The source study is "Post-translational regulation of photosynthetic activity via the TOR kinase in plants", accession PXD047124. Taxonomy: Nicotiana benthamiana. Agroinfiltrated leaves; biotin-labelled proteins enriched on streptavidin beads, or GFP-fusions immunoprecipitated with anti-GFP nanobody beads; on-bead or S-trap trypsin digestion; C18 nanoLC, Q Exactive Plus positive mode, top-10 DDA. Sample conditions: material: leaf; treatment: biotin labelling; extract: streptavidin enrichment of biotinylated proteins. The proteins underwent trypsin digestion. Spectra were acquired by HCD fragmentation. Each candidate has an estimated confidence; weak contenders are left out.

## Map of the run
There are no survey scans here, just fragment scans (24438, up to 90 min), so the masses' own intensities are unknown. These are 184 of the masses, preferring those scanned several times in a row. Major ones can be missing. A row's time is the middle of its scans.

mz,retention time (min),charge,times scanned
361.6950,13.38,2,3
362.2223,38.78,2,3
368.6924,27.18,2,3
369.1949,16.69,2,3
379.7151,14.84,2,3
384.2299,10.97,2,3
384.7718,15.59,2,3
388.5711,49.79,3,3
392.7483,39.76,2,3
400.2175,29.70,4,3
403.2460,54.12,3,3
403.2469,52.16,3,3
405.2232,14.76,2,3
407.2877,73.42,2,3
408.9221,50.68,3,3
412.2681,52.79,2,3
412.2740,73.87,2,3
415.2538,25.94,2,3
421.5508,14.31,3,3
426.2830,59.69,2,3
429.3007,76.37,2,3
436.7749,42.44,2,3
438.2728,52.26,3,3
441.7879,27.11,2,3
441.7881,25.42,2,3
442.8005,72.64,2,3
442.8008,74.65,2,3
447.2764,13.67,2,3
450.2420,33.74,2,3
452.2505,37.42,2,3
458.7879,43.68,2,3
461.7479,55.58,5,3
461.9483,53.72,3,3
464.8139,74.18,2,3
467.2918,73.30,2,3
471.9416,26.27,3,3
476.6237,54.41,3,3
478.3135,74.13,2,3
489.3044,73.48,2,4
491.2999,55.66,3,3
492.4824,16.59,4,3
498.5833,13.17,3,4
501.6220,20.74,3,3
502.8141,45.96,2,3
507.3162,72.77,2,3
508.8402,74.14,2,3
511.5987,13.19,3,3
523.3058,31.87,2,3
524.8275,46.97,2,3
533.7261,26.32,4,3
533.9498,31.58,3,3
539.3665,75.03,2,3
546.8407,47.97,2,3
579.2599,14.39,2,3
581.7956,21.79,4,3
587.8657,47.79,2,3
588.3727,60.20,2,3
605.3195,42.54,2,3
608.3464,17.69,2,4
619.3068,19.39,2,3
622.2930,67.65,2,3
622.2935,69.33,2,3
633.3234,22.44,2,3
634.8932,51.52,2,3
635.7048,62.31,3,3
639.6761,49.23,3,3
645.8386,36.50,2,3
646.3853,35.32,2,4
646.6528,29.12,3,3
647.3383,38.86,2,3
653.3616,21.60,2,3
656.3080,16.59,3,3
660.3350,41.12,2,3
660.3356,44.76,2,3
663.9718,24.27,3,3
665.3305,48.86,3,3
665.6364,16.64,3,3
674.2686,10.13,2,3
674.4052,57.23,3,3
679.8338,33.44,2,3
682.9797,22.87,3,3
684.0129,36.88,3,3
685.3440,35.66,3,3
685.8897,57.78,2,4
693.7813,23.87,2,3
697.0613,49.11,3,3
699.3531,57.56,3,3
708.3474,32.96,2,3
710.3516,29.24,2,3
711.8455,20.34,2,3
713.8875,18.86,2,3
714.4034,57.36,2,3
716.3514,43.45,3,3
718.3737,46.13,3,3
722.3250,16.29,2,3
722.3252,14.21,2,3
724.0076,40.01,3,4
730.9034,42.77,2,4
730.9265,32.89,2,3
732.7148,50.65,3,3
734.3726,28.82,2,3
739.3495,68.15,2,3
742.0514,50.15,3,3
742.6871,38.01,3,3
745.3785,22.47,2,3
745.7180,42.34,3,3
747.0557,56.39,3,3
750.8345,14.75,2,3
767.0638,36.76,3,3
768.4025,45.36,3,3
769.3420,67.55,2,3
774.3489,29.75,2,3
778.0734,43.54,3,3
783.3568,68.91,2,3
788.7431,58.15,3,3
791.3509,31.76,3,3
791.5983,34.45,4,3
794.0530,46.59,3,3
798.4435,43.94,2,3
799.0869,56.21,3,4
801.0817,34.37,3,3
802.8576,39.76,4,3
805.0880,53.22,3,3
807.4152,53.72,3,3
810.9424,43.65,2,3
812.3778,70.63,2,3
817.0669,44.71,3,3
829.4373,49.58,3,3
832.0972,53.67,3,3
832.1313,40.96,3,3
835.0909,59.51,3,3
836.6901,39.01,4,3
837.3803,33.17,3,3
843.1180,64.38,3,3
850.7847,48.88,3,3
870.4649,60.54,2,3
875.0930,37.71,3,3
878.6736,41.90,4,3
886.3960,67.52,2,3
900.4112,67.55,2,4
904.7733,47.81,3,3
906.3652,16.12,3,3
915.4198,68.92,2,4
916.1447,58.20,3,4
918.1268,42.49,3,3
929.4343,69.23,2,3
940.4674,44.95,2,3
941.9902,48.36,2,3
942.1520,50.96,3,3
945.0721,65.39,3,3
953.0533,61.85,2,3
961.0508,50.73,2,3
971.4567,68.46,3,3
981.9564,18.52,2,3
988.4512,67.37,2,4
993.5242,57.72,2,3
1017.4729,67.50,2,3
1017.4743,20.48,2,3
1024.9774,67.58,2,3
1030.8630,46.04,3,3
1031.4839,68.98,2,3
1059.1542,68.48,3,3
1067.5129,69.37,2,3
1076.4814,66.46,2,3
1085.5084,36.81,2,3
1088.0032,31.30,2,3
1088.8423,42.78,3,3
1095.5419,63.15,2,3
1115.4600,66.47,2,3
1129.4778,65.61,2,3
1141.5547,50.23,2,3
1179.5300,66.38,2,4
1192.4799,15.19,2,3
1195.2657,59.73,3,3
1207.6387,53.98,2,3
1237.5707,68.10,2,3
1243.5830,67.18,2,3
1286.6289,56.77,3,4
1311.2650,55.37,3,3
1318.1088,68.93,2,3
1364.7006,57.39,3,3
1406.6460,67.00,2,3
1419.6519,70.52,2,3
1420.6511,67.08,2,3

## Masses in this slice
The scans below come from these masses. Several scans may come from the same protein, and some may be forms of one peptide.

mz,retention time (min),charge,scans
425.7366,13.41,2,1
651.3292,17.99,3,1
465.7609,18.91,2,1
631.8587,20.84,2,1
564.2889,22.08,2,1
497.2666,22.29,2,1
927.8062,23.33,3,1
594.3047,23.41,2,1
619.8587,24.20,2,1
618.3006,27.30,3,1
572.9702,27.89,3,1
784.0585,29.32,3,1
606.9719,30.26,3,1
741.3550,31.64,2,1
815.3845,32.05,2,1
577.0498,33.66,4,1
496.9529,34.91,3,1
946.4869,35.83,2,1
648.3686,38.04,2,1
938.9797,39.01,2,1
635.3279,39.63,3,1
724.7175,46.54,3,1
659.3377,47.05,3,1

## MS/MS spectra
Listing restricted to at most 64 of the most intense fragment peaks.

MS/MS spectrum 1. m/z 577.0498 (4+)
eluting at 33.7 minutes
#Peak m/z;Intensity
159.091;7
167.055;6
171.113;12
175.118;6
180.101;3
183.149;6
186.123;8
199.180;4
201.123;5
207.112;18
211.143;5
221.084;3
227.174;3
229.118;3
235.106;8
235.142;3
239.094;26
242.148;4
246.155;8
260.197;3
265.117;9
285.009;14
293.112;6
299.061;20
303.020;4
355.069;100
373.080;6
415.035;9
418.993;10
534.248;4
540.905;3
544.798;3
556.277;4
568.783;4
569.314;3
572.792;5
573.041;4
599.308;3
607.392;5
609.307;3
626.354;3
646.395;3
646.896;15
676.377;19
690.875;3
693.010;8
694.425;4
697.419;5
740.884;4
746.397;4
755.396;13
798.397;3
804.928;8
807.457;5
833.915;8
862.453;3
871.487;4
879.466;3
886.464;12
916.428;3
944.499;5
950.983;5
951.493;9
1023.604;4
Best hit: GIAYEYVEEDLSNKSPHLLK [99%]
Protein: Glutathione S-transferase (LOC104210130, A0A1U7USP9, Nicotiana sylvestris)
Annotated peaks:
y2: 260.197
y5: 607.392
y6: 694.425
y9: 1023.604
y11++: 626.354
y12++: 690.875
y13++: 755.396
y14++: 804.928
y15++: 886.464
y16++: 950.983
b2: 171.113
b3: 242.148
b5: 534.248
y13-H2O++: 746.397
prec-NH3++++: 572.792
prec-NH3++++ M+1: 573.041
y16++ M+1: 951.493

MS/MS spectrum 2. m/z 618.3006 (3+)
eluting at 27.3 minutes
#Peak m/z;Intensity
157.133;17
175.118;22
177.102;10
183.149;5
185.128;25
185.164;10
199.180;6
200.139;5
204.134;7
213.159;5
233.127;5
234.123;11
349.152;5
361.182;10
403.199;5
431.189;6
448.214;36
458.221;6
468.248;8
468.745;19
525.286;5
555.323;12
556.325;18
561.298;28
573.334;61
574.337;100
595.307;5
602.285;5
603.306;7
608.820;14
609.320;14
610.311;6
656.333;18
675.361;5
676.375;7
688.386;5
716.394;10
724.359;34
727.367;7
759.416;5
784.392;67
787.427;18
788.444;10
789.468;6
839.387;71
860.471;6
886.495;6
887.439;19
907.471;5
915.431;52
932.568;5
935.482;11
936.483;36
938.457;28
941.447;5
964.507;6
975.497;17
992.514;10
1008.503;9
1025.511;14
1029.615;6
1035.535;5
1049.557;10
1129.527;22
Best hit: RPVSTDAGMVDYLSGER [99%]
Protein: TOM1-like protein 2 (A0A1P8SF07, Nicotiana benthamiana)
Annotated peaks:
y1: 175.118
y3: 361.182
y4: 448.214
y5: 561.298
y6: 724.359
y7: 839.387
y8: 938.457
b6: 656.333
b7: 727.367
b8: 784.392
b9: 915.431
b9++: 458.221
b11: 1129.527
y4-NH3: 431.189
a9: 887.439

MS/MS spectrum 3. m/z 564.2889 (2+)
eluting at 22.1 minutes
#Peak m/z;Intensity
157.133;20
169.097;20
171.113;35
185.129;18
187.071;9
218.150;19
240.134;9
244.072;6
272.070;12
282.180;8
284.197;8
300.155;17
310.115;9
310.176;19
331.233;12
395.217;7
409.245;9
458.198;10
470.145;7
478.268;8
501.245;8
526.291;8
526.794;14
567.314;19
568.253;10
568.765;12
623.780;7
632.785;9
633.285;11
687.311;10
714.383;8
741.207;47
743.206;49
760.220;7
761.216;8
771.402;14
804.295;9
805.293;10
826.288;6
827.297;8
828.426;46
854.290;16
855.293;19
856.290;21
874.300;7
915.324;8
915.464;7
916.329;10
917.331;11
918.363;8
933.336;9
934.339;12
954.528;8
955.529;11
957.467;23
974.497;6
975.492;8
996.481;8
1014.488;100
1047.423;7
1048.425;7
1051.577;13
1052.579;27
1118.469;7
Best hit: IGEGGFGTVYK [70%]; alternatively LGEGGFGTVYK [30%]
The sequence fits with Ile and with Leu.
Protein: non-specific serine/threonine protein kinase (LOC107776824, A0A1S3YJV4, Nicotiana tabacum)
Annotated peaks (first sequence):
y2: 310.176
y3: 409.245
y5: 567.314
y6: 714.383
y7: 771.402
y8: 828.426
y9: 957.467
y10: 1014.488
b2: 171.113
b3: 300.155
y10-H2O: 996.481

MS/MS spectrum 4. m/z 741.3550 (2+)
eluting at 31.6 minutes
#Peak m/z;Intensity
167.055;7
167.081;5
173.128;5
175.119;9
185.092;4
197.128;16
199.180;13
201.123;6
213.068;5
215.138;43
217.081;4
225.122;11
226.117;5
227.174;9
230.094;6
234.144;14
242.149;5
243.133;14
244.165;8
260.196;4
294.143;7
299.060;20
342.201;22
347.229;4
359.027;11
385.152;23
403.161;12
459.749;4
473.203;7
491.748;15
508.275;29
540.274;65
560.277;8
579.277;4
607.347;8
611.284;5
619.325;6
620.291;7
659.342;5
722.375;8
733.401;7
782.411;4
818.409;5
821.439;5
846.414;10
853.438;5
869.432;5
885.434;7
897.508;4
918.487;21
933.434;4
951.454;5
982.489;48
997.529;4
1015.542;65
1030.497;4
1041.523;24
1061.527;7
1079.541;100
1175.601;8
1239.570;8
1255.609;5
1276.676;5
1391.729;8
Best hit: EIC[+57.0215]PPYDM[+15.9949]LLSK [99%]
Protein: Glutathione S-transferase (LOC104210130, A0A1U7USP9, Nicotiana sylvestris)
Annotated peaks:
y2: 234.144
y3: 347.229
y5: 607.347
y6: 722.375
y7: 885.434
y8: 982.489
y8++: 491.748
y9: 1079.541
y9++: 540.274
y10: 1239.570
y10++: 620.291
b2: 243.133
b3: 403.161
y7-CH4SO: 821.439
y8-CH4SO: 918.487
y8-CH4SO++: 459.749
y9-CH4SO: 1015.542
y9-H2O: 1061.527
y9-CH4SO++: 508.275
y10-H2O++: 611.284
b2-H2O: 225.122
b3-H2O: 385.152
a2: 215.138
LS-CO internal: 173.128
LL-CO internal: 199.180
LS internal: 201.123
LL internal: 227.174
PPYD internal: 473.203

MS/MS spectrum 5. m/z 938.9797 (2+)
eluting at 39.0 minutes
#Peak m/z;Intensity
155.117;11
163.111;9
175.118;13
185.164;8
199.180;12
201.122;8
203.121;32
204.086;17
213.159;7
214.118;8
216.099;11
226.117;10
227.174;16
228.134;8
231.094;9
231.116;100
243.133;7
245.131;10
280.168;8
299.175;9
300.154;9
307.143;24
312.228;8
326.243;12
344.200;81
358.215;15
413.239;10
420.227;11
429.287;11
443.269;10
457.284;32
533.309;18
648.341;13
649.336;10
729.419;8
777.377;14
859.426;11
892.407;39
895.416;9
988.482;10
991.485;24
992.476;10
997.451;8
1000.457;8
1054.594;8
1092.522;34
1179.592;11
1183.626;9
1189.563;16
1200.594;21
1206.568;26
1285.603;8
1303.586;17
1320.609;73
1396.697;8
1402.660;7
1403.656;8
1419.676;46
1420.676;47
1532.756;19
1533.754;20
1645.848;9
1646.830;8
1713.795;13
Best hit: VMILVNNTVDEDLLC[+57.0215]K via the M+1 peak [99%]
Protein: TOM1-like protein 2 (A0A1P8SF07, Nicotiana benthamiana)
Annotated peaks:
y2: 307.143
y3: 420.227
y4: 533.309
y5: 648.341
y6: 777.377
y7: 892.407
y9: 1092.522
y10: 1206.568
y11: 1320.609
y12: 1419.676
y13: 1532.756
y14: 1645.848
b2: 231.116
b3: 344.200
b4: 457.284
y11-NH3: 1303.586
y12-NH3: 1402.660
a2: 203.121
a4: 429.287
LV-CO internal: 185.164
IL-CO internal: 199.180
TV internal: 201.122
LV internal: 213.159
VN internal: 214.118
NT internal: 216.099
IL internal: 227.174
MI internal: 245.131
ILV internal: 326.243
MIL internal: 358.215
y12-NH3 M+1: 1403.656
y12 M+1: 1420.676
y13 M+1: 1533.754

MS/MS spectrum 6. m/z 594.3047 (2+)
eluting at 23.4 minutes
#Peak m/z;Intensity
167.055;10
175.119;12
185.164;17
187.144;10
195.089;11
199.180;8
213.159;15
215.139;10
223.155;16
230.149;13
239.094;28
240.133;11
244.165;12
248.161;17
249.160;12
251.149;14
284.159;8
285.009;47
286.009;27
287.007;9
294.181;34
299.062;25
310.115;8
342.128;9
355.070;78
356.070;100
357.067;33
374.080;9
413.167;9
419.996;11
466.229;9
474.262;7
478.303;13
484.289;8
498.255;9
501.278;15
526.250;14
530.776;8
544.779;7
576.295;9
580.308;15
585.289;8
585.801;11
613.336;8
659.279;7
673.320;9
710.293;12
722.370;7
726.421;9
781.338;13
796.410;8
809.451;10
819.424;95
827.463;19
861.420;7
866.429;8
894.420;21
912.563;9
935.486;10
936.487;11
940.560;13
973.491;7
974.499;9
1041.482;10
Best hit: [-17.0265]-QEKPEDALFK [90%]
Protein: TOM1-like protein 2 (A0A1P8SF07, Nicotiana benthamiana)
Annotated peaks:
y2: 294.181
y4: 478.303
y6: 722.370
y7: 819.424
y8++: 474.262
b4: 466.229
b6: 710.293
b7: 781.338
b8: 894.420
b9: 1041.482
a8: 866.429
prec-H2O++: 585.289
PED internal: 342.128
PEDA internal: 413.167
PEDAL internal: 526.250
PEDALF internal: 673.320

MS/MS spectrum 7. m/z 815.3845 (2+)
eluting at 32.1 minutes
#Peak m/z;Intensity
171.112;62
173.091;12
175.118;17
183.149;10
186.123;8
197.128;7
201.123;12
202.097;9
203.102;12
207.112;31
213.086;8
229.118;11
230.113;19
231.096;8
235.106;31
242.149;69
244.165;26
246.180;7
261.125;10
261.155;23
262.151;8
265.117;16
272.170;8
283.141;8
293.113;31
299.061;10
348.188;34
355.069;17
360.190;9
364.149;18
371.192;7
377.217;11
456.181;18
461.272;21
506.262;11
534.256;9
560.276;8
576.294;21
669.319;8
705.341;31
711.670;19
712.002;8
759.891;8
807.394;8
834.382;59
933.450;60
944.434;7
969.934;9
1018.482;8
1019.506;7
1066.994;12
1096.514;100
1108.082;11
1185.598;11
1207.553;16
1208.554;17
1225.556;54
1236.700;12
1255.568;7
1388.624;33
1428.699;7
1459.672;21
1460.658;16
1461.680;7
Relative to scan 1, this peptide measures about 675.42 Da lighter. Shared peaks include that scan's b2, b3 and b5. Shifted by that mass: that scan's y9 to 348.188 (y3 here).
Best hit: GIAYEYVEEDLSNK [99%]
Protein: Glutathione S-transferase (LOC104210130, A0A1U7USP9, Nicotiana sylvestris)
Annotated peaks:
y2: 261.155
y3: 348.188
y4: 461.272
y5: 576.294
y6: 705.341
y7: 834.382
y8: 933.450
y9: 1096.514
y10: 1225.556
y11: 1388.624
b2: 171.112
b3: 242.149
b5: 534.256
y10-H2O: 1207.553
a5: 506.262
LS internal: 201.123
AY-CO internal: 207.112
VE internal: 229.118
AY internal: 235.106
YE-CO internal: 265.117
YE internal: 293.113
AYE internal: 364.149
y10-H2O M+1: 1208.554

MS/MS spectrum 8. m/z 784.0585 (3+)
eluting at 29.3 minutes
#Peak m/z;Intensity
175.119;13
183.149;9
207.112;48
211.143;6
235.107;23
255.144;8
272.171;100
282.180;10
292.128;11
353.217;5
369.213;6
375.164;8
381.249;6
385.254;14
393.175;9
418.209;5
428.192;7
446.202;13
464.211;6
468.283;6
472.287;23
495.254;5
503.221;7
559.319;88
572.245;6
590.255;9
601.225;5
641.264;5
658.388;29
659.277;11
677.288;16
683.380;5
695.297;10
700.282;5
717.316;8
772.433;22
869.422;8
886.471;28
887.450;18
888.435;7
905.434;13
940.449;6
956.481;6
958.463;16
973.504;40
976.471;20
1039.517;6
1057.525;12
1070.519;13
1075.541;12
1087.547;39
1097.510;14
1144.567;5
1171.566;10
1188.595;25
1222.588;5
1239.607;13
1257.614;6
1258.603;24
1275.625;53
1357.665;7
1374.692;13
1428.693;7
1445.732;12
Best hit: SFGTAGSSPIAVSTNSNNVSSIPR [99%]
Protein: TOM1-like protein 2 (A0A1P8SF07, Nicotiana benthamiana)
Annotated peaks:
y1: 175.119
y2: 272.171
y3: 385.254
y4: 472.287
y5: 559.319
y6: 658.388
y7: 772.433
y8: 886.471
y9: 973.504
y10: 1087.547
y11: 1188.595
y12: 1275.625
y13: 1374.692
y14: 1445.732
b2: 235.107
b3: 292.128
b4: 393.175
b5: 464.211
b8: 695.297
b10: 905.434
b11: 976.471
b12: 1075.541
y2-NH3: 255.144
y9-NH3: 956.481
y10-NH3: 1070.519
y11-NH3: 1171.566
y12-H2O: 1257.614
y12-NH3: 1258.603
y13-NH3: 1357.665
y14-NH3: 1428.693
b4-H2O: 375.164
b5-H2O: 446.202
b6-H2O: 503.221
b7-H2O: 590.255
b8-H2O: 677.288
b11-H2O: 958.463
b12-H2O: 1057.525
b13-H2O: 1144.567
a2: 207.112
PI-CO internal: 183.149
PI internal: 211.143
PIA internal: 282.180
SPIA internal: 369.213
PIAV internal: 381.249
PIAVS internal: 468.283

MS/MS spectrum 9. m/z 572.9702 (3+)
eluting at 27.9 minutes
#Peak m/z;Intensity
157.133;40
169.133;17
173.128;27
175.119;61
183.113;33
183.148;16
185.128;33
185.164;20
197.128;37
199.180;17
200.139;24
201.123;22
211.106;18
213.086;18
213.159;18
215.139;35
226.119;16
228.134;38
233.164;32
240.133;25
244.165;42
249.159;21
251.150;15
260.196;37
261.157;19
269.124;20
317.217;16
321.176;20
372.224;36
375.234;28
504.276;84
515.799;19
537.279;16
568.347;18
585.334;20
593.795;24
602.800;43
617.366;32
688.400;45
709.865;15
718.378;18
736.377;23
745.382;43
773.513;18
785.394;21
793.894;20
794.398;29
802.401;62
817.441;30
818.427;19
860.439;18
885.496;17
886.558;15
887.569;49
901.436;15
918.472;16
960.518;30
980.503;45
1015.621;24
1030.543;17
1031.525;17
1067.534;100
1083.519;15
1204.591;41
Best hit: INATLHSYEAIESIR [99%]
Protein: Type I inositol 1,4,5-trisphosphate 5-phosphatase 11 (LOC104223662, A0A1U7WFL4, Nicotiana sylvestris)
Annotated peaks:
y1: 175.119
y3: 375.234
y4: 504.276
y5: 617.366
y6: 688.400
y7: 817.441
y8: 980.503
y9: 1067.534
y10: 1204.591
y10++: 602.800
y12++: 709.865
y13++: 745.382
y14++: 802.401
b2: 228.134
y10-H2O++: 593.795
y13-H2O++: 736.377
y14-NH3++: 793.894
b2-NH3: 211.106
b10-NH3: 1083.519
a2: 200.139
AI-CO internal: 157.133
SI-CO internal: 173.128
SI-H2O internal: 183.113
AI internal: 185.128
TL-H2O internal: 197.128
SI internal: 201.123
TL internal: 215.139
LH internal: 251.150
y14-NH3++ M+1: 794.398

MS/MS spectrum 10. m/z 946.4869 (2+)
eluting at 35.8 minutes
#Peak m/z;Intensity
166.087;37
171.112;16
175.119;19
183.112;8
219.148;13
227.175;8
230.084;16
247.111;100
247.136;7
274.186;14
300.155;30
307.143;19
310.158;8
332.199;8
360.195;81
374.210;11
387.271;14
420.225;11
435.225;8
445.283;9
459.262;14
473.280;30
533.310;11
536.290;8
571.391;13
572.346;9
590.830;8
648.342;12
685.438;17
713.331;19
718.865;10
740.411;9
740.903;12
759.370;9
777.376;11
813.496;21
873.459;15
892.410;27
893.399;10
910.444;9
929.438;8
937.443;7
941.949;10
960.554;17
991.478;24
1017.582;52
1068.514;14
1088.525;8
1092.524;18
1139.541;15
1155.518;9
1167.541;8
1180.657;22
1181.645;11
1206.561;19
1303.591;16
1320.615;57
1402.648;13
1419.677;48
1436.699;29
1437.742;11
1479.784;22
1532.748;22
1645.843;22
Best hit: VM[+15.9949]ILVNNTVDEDLLC[+57.0215]K [90%]
Protein: TOM1-like protein 2 (A0A1P8SF07, Nicotiana benthamiana)
Annotated peaks:
y2: 307.143
y3: 420.225
y4: 533.310
y5: 648.342
y6: 777.376
y7: 892.410
y8: 991.478
y9: 1092.524
y10: 1206.561
y11: 1320.615
y12: 1419.677
y13: 1532.748
y14: 1645.843
b2: 247.111
b3: 360.195
b4: 473.280
b5: 572.346
y6-H2O: 759.370
y11-NH3: 1303.591
y12-NH3: 1402.648
b2-CH4SO: 183.112
a3: 332.199
a4: 445.283
IL internal: 227.175
M[+15.9949]IL internal: 374.210

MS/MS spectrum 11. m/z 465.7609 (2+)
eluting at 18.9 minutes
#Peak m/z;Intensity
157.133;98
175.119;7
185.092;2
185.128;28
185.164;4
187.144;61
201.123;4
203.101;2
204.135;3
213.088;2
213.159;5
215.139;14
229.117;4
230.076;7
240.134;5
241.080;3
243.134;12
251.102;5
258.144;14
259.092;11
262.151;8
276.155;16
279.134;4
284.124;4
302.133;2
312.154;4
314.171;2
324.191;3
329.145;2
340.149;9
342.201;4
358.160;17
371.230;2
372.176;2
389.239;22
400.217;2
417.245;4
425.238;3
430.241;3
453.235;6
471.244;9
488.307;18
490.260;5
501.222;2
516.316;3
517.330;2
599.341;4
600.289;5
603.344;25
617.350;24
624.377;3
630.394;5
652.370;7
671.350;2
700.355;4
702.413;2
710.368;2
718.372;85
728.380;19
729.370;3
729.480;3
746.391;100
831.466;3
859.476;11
Best hit: ALEEVLEK [99%]
Protein: Glutathione S-transferase (LOC104210130, A0A1U7USP9, Nicotiana sylvestris)
Annotated peaks:
y2: 276.155
y3: 389.239
y4: 488.307
y5: 617.350
y6: 746.391
y7: 859.476
y7++: 430.241
b2: 185.128
b3: 314.171
y2-H2O: 258.144
y3-H2O: 371.230
y5-H2O: 599.341
y6-H2O: 728.380
y6-NH3: 729.370
a2: 157.133
VL-CO internal: 185.164
EV-CO internal: 201.123
VL internal: 213.159
EV internal: 229.117
EE-H2O internal: 241.080
LE internal: 243.134
EE internal: 259.092
EVL-H2O internal: 324.191
EEV-H2O internal: 340.149
EVL internal: 342.201
EEV internal: 358.160
LEE internal: 372.176
LEEV internal: 471.244
Likely interfering peptide: TIDSVLER (2+, m/z 466.76): y1 175.119, b2 215.139, y3 417.245, y4 516.316, y5 603.344, y6 718.372

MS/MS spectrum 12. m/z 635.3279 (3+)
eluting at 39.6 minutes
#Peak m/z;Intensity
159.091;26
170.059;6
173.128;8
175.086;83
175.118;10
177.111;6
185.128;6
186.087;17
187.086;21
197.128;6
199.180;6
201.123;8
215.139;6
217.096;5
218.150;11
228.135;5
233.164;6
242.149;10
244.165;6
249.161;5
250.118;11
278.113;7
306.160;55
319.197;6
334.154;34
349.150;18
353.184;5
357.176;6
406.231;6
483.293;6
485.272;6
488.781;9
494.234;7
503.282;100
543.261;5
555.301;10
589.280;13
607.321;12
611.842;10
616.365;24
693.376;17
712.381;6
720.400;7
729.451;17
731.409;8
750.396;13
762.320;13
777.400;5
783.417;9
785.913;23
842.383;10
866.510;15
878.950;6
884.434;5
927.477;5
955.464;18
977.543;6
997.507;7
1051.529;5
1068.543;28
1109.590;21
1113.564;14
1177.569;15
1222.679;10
Best hit: FWANYIDQHLIPSTAK [70%]; alternatively FWANYIDQHLLPSTAK [30%]
The sequence fits with Ile and with Leu.
Protein: Glutathione S-transferase (LOC104210130, A0A1U7USP9, Nicotiana sylvestris)
Annotated peaks (first sequence):
y2: 218.150
y3: 319.197
y4: 406.231
y5: 503.282
y6: 616.365
y7: 729.451
y8: 866.510
y10: 1109.590
y10++: 555.301
y11: 1222.679
y11++: 611.842
y12++: 693.376
y13++: 750.396
y14++: 785.913
y15++: 878.950
b2: 334.154
y2-NH3: 201.123
y5-H2O: 485.272
y9-NH3: 977.543
y9-H2O++: 488.781
y14-NH3++: 777.400
a2: 306.160
AN internal: 186.087
NY-CO internal: 250.118
NY internal: 278.113
ANY internal: 349.150
IDQ internal: 357.176
IDQH internal: 494.234
immonium W: 159.091

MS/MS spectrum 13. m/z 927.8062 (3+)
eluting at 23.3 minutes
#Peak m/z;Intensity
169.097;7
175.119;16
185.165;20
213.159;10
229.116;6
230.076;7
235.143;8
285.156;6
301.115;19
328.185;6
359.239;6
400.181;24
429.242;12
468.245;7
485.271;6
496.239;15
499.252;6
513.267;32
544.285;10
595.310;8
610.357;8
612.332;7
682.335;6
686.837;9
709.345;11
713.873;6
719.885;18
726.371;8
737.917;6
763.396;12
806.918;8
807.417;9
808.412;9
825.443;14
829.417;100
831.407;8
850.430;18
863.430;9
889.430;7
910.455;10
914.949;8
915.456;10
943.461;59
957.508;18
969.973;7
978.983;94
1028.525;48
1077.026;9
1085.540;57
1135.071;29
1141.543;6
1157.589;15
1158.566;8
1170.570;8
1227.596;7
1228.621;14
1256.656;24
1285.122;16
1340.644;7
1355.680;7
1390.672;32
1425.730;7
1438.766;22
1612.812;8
Best hit: IVDNAVNVAGESSSPLAEAKPTSPSNAR [99%]
Protein: Uncharacterized protein LOC104232831 (LOC104232831, A0A1U7WWX1, Nicotiana sylvestris)
Annotated peaks:
y1: 175.119
y5: 544.285
y8: 829.417
y9: 957.508
y11: 1157.589
y12: 1228.621
y14: 1438.766
y14++: 719.885
y15++: 763.396
y16: 1612.812
y16++: 806.918
y17++: 850.430
y18++: 914.949
y19++: 943.461
y20++: 978.983
y21++: 1028.525
y22++: 1085.540
y23++: 1135.071
y25++: 1227.596
y26++: 1285.122
b2: 213.159
b3: 328.185
b5: 513.267
b6: 612.332
b7: 726.371
b8: 825.443
y20-H2O++: 969.973
y22-NH3++: 1077.026
b5-NH3: 496.239
b6-NH3: 595.310
b7-NH3: 709.345
b8-NH3: 808.412
a2: 185.165
a5: 485.271
DN internal: 230.076
NAV internal: 285.156
DNA internal: 301.115
VDNA internal: 400.181
PLAEAK internal: 610.357
y16++ M+1: 807.417
y18++ M+1: 915.456

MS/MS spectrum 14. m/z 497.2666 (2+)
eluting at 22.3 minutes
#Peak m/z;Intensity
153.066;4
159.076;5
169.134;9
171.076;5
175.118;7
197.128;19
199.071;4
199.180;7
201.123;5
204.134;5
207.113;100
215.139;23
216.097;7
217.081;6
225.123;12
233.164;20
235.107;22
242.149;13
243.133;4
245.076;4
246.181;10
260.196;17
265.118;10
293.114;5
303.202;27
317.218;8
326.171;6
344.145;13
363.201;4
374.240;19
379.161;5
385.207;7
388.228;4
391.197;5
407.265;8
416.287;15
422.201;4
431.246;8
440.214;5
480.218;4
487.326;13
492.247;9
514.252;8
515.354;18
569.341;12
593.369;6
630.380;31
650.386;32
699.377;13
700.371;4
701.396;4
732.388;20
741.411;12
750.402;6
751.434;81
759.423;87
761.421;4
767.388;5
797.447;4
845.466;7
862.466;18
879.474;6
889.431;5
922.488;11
Best hit: AYEDVLGVK [99%]
Protein: Glutathione S-transferase (LOC104210130, A0A1U7USP9, Nicotiana sylvestris)
Annotated peaks:
y2: 246.181
y3: 303.202
y4: 416.287
y5: 515.354
y6: 630.380
y7: 759.423
y8: 922.488
b2: 235.107
y7-H2O: 741.411
a2: 207.113
EDV internal: 344.145
DVLG internal: 385.207

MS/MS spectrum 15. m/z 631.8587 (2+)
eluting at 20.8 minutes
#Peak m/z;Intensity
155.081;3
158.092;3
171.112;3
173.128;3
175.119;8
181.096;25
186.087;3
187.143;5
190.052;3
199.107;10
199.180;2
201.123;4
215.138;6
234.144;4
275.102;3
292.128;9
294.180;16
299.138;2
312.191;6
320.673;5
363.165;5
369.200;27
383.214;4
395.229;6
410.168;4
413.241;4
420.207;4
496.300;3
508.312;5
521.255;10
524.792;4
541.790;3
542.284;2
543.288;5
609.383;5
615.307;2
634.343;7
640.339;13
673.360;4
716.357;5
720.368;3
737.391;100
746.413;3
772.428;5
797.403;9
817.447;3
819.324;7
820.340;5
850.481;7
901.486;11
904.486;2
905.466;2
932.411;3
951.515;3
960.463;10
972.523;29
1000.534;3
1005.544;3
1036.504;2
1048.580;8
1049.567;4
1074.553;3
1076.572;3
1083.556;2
Best hit: ITPTLPPPPSSR [99%]
Protein: a variant or close relative of TOM1-like protein 2 (A0A1P8SF07, Nicotiana benthamiana)
Annotated peaks:
y1: 175.119
y5: 543.288
y6: 640.339
y6++: 320.673
y7: 737.391
y7++: 369.200
y8: 850.481
y9: 951.515
y10: 1048.580
y10++: 524.792
b2: 215.138
b3: 312.191
b4: 413.241
y1-NH3: 158.092
y7-NH3: 720.368
b3-H2O: 294.180
b4-H2O: 395.229
b5-H2O: 508.312
a2: 187.143
TP-CO internal: 171.112
TP-H2O internal: 181.096
TP internal: 199.107
Likely interfering peptide: YQAYELIHAR (2+, m/z 632.33): b2 292.128, b3 363.165, y3 383.214, y4 496.300, y5 609.383, y7 901.486, y8 972.523

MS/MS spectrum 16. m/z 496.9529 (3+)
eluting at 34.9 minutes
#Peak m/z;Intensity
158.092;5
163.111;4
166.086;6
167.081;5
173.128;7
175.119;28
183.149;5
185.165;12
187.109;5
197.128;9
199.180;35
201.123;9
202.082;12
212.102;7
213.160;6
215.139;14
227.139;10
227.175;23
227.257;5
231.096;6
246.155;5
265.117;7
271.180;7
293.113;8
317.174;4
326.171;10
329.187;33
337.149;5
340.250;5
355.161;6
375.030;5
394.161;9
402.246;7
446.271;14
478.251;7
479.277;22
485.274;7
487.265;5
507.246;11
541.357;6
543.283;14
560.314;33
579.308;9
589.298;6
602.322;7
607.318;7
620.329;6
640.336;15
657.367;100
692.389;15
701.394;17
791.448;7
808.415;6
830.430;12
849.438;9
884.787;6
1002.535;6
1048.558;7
Best hit: LIITEYVPNGTLR [99%]
Protein: non-specific serine/threonine protein kinase (LOC107776824, A0A1S3YJV4, Nicotiana tabacum)
Annotated peaks:
y1: 175.119
y4: 446.271
y5: 560.314
y6: 657.367
y6++: 329.187
b2: 227.175
y1-NH3: 158.092
y5-NH3: 543.283
y6-NH3: 640.336
a2: 199.180
VP internal: 197.128
PN internal: 212.102
IT internal: 215.139
TE internal: 231.096
EY-CO internal: 265.117
EY internal: 293.113
TEY internal: 394.161
ITEY internal: 507.246

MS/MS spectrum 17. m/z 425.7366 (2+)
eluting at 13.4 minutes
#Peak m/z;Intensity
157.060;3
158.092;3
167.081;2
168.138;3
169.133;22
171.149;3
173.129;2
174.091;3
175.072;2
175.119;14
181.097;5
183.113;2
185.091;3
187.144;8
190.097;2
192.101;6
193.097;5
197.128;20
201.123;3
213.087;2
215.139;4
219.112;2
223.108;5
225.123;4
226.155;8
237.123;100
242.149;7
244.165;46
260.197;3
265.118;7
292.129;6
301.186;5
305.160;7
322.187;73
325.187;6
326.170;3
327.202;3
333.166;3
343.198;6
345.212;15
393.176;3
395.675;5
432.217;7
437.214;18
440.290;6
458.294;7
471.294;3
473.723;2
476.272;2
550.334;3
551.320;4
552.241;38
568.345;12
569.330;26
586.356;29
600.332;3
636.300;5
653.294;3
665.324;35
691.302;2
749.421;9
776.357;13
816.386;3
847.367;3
Best hit: TYQLTPK [99%]
Protein: non-specific serine/threonine protein kinase (LOC107776824, A0A1S3YJV4, Nicotiana tabacum)
Annotated peaks:
y2: 244.165
y3: 345.212
y4: 458.294
y5: 586.356
y6: 749.421
b2: 265.118
b3: 393.176
y2-H2O: 226.155
y3-H2O: 327.202
y4-H2O: 440.290
y5-H2O: 568.345
y5-NH3: 569.330
a2: 237.123
QLT-H2O internal: 325.187
QLT internal: 343.198

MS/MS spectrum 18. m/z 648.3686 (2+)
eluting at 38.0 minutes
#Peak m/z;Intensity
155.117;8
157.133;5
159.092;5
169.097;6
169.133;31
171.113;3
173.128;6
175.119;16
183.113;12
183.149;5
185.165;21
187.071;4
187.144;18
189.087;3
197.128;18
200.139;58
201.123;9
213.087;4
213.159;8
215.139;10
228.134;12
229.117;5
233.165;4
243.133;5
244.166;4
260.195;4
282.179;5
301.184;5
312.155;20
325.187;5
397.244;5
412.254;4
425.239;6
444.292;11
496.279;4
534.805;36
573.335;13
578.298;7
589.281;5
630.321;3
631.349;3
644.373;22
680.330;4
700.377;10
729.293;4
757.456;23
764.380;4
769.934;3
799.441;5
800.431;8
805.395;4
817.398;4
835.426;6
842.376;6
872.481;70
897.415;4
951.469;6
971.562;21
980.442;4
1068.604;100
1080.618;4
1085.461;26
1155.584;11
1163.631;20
Best hit: NLPVDLAEGVLR [99%]
Protein: Uncharacterized protein LOC104239364 (LOC104239364, A0A1U7Y0J6, Nicotiana sylvestris)
Annotated peaks:
y1: 175.119
y4: 444.292
y5: 573.335
y6: 644.373
y7: 757.456
y8: 872.481
y10: 1068.604
y10++: 534.805
b2: 228.134
b3: 325.187
b8-NH3: 835.426
a2: 200.139
PV-CO internal: 169.133
VL-CO internal: 185.165
EG internal: 187.071
PV internal: 197.128
DL-CO internal: 201.123
VL internal: 213.159
DL internal: 229.117
PVD internal: 312.155
LPVD internal: 425.239
PVDLA internal: 496.279

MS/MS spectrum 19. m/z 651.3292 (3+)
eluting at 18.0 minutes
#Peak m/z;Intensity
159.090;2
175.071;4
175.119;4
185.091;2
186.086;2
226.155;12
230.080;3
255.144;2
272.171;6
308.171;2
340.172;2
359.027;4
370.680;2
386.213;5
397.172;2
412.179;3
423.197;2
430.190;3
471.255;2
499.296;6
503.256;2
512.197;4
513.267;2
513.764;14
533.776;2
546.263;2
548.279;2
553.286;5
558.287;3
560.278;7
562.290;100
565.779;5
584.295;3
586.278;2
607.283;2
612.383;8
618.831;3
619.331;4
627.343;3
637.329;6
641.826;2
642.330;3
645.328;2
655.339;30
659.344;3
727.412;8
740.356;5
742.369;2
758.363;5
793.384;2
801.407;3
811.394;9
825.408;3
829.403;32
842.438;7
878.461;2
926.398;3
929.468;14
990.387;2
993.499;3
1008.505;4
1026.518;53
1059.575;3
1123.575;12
Best hit: SSPKPSSSAPPSDDLLNPR [99%]
Protein: TOM1-like protein 2 (A0A1P8SF07, Nicotiana benthamiana)
Annotated peaks:
y1: 175.119
y2: 272.171
y3: 386.213
y4: 499.296
y5: 612.383
y6: 727.412
y7: 842.438
y8: 929.468
y9: 1026.518
y9++: 513.764
y10: 1123.575
y10++: 562.290
b2: 175.071
b6: 584.295
b8: 758.363
b9: 829.403
y2-NH3: 255.144
y7-NH3: 825.408
y9-H2O: 1008.505
y10-H2O++: 553.286
b8-H2O: 740.356
b8-H2O++: 370.680
b9-H2O: 811.394
b11-H2O++: 503.256
a9: 801.407
prec-H2O+++: 645.328
SP internal: 185.091
PK internal: 226.155
PPSD internal: 397.172
PSSSA internal: 430.190
PPSDD internal: 512.197

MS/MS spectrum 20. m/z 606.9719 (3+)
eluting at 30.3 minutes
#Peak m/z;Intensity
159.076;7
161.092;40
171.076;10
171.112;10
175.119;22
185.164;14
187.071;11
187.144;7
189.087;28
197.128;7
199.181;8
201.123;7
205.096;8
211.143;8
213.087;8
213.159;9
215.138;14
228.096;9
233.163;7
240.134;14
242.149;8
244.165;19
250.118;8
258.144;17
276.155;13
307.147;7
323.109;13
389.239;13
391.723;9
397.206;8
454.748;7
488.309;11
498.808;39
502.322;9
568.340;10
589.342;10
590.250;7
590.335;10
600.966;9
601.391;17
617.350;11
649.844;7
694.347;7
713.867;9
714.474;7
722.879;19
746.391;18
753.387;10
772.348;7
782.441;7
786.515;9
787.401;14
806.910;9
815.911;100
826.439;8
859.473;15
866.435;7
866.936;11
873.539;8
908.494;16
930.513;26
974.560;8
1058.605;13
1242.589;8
Relative to scan 11, this peptide measures about 888.39 Da heavier. Shared peaks include scan 11's y2, y3, y4, y5, y6 and y7.
Best hit: STGEEQEKALEEVLEK [99%]
Protein: Glutathione S-transferase (LOC104210130, A0A1U7USP9, Nicotiana sylvestris)
Annotated peaks:
y2: 276.155
y3: 389.239
y4: 488.309
y5: 617.350
y6: 746.391
y7: 859.473
y8: 930.513
y9: 1058.605
y12++: 722.879
y13++: 787.401
y14++: 815.911
y15++: 866.435
b2: 189.087
y2-H2O: 258.144
y11-NH3++: 649.844
y12-H2O++: 713.867
y14-H2O++: 806.910
b2-H2O: 171.076
b3-H2O: 228.096
a2: 161.092
prec-H2O+++: 600.966
TG internal: 159.076
VL-CO internal: 185.164
GE internal: 187.071
VL internal: 213.159
y15++ M+1: 866.936

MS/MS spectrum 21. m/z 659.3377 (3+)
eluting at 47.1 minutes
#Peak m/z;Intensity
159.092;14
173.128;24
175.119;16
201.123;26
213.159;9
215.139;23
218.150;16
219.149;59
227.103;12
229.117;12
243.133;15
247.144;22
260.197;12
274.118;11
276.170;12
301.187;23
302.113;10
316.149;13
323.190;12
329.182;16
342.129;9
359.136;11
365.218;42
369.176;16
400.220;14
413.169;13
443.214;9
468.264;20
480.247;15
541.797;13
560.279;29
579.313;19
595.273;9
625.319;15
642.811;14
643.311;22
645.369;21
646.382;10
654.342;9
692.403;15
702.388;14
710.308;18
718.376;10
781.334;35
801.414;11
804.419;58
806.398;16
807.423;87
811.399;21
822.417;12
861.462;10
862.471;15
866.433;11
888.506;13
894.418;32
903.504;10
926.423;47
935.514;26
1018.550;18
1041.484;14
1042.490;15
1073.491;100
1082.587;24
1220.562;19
Compared with scan 6, this peptide measures about 788.40 Da heavier. Shared peaks include scan 6's b7, b8 and b9. Shifted by that mass: that scan's y2 to 1082.587 (y9 here).
Best hit: [-17.0265]-QEKPEDALFKDLVDFAK [99%]
Protein: TOM1-like protein 2 (A0A1P8SF07, Nicotiana benthamiana)
Annotated peaks:
y2: 218.150
y3: 365.218
y4: 480.247
y5: 579.313
y6: 692.403
y7: 807.423
y8: 935.514
y8++: 468.264
y9: 1082.587
y9++: 541.797
y14++: 804.419
b3: 369.176
b5: 595.273
b7: 781.334
b8: 894.418
b9: 1041.484
b11++: 642.811
b14++: 806.398
y2-NH3: 201.123
PED internal: 342.129
PEDA internal: 413.169
DLVD internal: 443.214
b9 M+1: 1042.490

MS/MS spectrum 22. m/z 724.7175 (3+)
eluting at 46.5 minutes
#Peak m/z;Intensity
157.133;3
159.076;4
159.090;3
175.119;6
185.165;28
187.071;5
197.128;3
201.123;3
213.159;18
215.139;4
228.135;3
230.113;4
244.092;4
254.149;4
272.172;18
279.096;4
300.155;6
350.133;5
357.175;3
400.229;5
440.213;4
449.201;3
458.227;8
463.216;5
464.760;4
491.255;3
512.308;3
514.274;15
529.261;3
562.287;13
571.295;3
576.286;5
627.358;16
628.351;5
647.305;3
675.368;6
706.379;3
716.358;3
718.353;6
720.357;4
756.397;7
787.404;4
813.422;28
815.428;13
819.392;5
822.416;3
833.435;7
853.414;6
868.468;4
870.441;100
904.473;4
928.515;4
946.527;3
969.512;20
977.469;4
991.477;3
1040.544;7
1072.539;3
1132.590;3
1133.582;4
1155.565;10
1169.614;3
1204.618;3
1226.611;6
Best hit: IVYDAIGTLADAVGGELNQPR [99%]
Protein: Transportin-1 (LOC104239811, A0A1U7XLA3, Nicotiana sylvestris)
Annotated peaks:
y1: 175.119
y2: 272.172
y3: 400.229
y4: 514.274
y5: 627.358
y6: 756.397
y7: 813.422
y8: 870.441
y9: 969.512
y10: 1040.544
y11: 1155.565
y12: 1226.611
b2: 213.159
b4: 491.255
b5: 562.287
b6: 675.368
b8: 833.435
b9: 946.527
b11: 1132.590
y8-NH3: 853.414
b8-H2O: 815.428
b9-H2O: 928.515
a2: 185.165
GT internal: 159.076
DA internal: 187.071
TL-H2O internal: 197.128
TL internal: 215.139
LN internal: 228.135
GGE internal: 244.092
YD internal: 279.096
DAI internal: 300.155
YDA internal: 350.133
ELN internal: 357.175
VYDA internal: 449.201
YDAI internal: 463.216

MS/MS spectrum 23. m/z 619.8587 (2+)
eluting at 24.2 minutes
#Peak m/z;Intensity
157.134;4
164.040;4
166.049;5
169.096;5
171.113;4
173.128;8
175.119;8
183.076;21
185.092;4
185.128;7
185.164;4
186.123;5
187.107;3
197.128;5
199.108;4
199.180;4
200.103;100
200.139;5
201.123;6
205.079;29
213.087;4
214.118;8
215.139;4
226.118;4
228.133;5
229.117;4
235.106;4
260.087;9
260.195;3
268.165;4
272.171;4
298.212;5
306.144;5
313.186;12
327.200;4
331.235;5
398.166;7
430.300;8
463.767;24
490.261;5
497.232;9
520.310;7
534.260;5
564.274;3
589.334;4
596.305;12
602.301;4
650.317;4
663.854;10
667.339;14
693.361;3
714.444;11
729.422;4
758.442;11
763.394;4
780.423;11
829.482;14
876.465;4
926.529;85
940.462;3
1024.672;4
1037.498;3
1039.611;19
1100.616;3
Best hit: AQLPDGQVVAIK [99%]
Protein: non-specific serine/threonine protein kinase (LOC107776824, A0A1S3YJV4, Nicotiana tabacum)
Annotated peaks:
y2: 260.195
y3: 331.235
y4: 430.300
y7: 714.444
y8: 829.482
y9: 926.529
y9++: 463.767
y10: 1039.611
y10++: 520.310
b2: 200.103
b3: 313.186
b2-NH3: 183.076
b6-H2O: 564.274
AI-CO internal: 157.134
VA internal: 171.113
PD-CO internal: 185.092
AI internal: 185.128
QV-CO internal: 200.139
PD internal: 213.087
QV internal: 228.133
QVV internal: 327.200
PDGQ internal: 398.166
PDGQV internal: 497.232
PDGQVV internal: 596.305

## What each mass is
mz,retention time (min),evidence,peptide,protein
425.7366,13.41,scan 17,TYQLTPK,non-specific serine/threonine protein kinase (A0A1S3YJV4)
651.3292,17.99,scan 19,SSPKPSSSAPPSDDLLNPR,TOM1-like protein 2 (A0A1P8SF07)
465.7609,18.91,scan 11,ALEEVLEK,Glutathione S-transferase (A0A1U7USP9)
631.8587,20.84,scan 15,ITPTLPPPPSSR,a variant or close relative of TOM1-like protein 2 (A0A1P8SF07)
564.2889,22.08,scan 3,IGEGGFGTVYK (I or L uncertain),non-specific serine/threonine protein kinase (A0A1S3YJV4)
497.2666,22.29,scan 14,AYEDVLGVK,Glutathione S-transferase (A0A1U7USP9)
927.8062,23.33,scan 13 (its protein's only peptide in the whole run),IVDNAVNVAGESSSPLAEAKPTSPSNAR,Uncharacterized protein LOC104232831 (A0A1U7WWX1) (rests on one peptide)
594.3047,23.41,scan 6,[-17.0265]-QEKPEDALFK,TOM1-like protein 2 (A0A1P8SF07)
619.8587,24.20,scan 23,AQLPDGQVVAIK,non-specific serine/threonine protein kinase (A0A1S3YJV4)
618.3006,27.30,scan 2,RPVSTDAGMVDYLSGER,TOM1-like protein 2 (A0A1P8SF07)
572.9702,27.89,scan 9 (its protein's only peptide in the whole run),INATLHSYEAIESIR,"Type I inositol 1,4,5-trisphosphate 5-phosphatase 11 (A0A1U7WFL4) (rests on one peptide)"
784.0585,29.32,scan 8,SFGTAGSSPIAVSTNSNNVSSIPR,TOM1-like protein 2 (A0A1P8SF07)
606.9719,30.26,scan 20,STGEEQEKALEEVLEK,Glutathione S-transferase (A0A1U7USP9)
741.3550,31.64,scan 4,EIC[+57.0215]PPYDM[+15.9949]LLSK,Glutathione S-transferase (A0A1U7USP9)
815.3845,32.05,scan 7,GIAYEYVEEDLSNK,Glutathione S-transferase (A0A1U7USP9)
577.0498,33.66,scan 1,GIAYEYVEEDLSNKSPHLLK,Glutathione S-transferase (A0A1U7USP9)
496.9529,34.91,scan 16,LIITEYVPNGTLR,non-specific serine/threonine protein kinase (A0A1S3YJV4)
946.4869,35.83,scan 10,VM[+15.9949]ILVNNTVDEDLLC[+57.0215]K,TOM1-like protein 2 (A0A1P8SF07)
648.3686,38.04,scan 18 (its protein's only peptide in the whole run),NLPVDLAEGVLR,Uncharacterized protein LOC104239364 (A0A1U7Y0J6) (rests on one peptide)
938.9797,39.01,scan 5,VMILVNNTVDEDLLC[+57.0215]K via the M+1 peak,TOM1-like protein 2 (A0A1P8SF07)
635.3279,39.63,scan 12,FWANYIDQHLIPSTAK (I or L uncertain),Glutathione S-transferase (A0A1U7USP9)
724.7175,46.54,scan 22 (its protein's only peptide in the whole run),IVYDAIGTLADAVGGELNQPR,Transportin-1 (A0A1U7XLA3) (rests on one peptide)
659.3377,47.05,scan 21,[-17.0265]-QEKPEDALFKDLVDFAK,TOM1-like protein 2 (A0A1P8SF07)

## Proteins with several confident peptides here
- Scans 1, 4, 7, 11, 12, 14 and 20: 7 peptides of Glutathione S-transferase (LOC104210130, A0A1U7USP9, Nicotiana sylvestris). These scans cover residues 29-48, 99-114, 118-133, 165-173 and 198-209 of its 223 residues.
- Scans 2, 5, 6, 8, 10, 15, 19 and 21: 7 peptides of TOM1-like protein 2 (A0A1P8SF07, Nicotiana benthamiana) or of its close relatives.
- Scans 3, 16, 17 and 23: 4 peptides of non-specific serine/threonine protein kinase (LOC107776824, A0A1S3YJV4, Nicotiana tabacum). These scans cover residues 239-261, 304-316 and 410-416 of its 519 residues.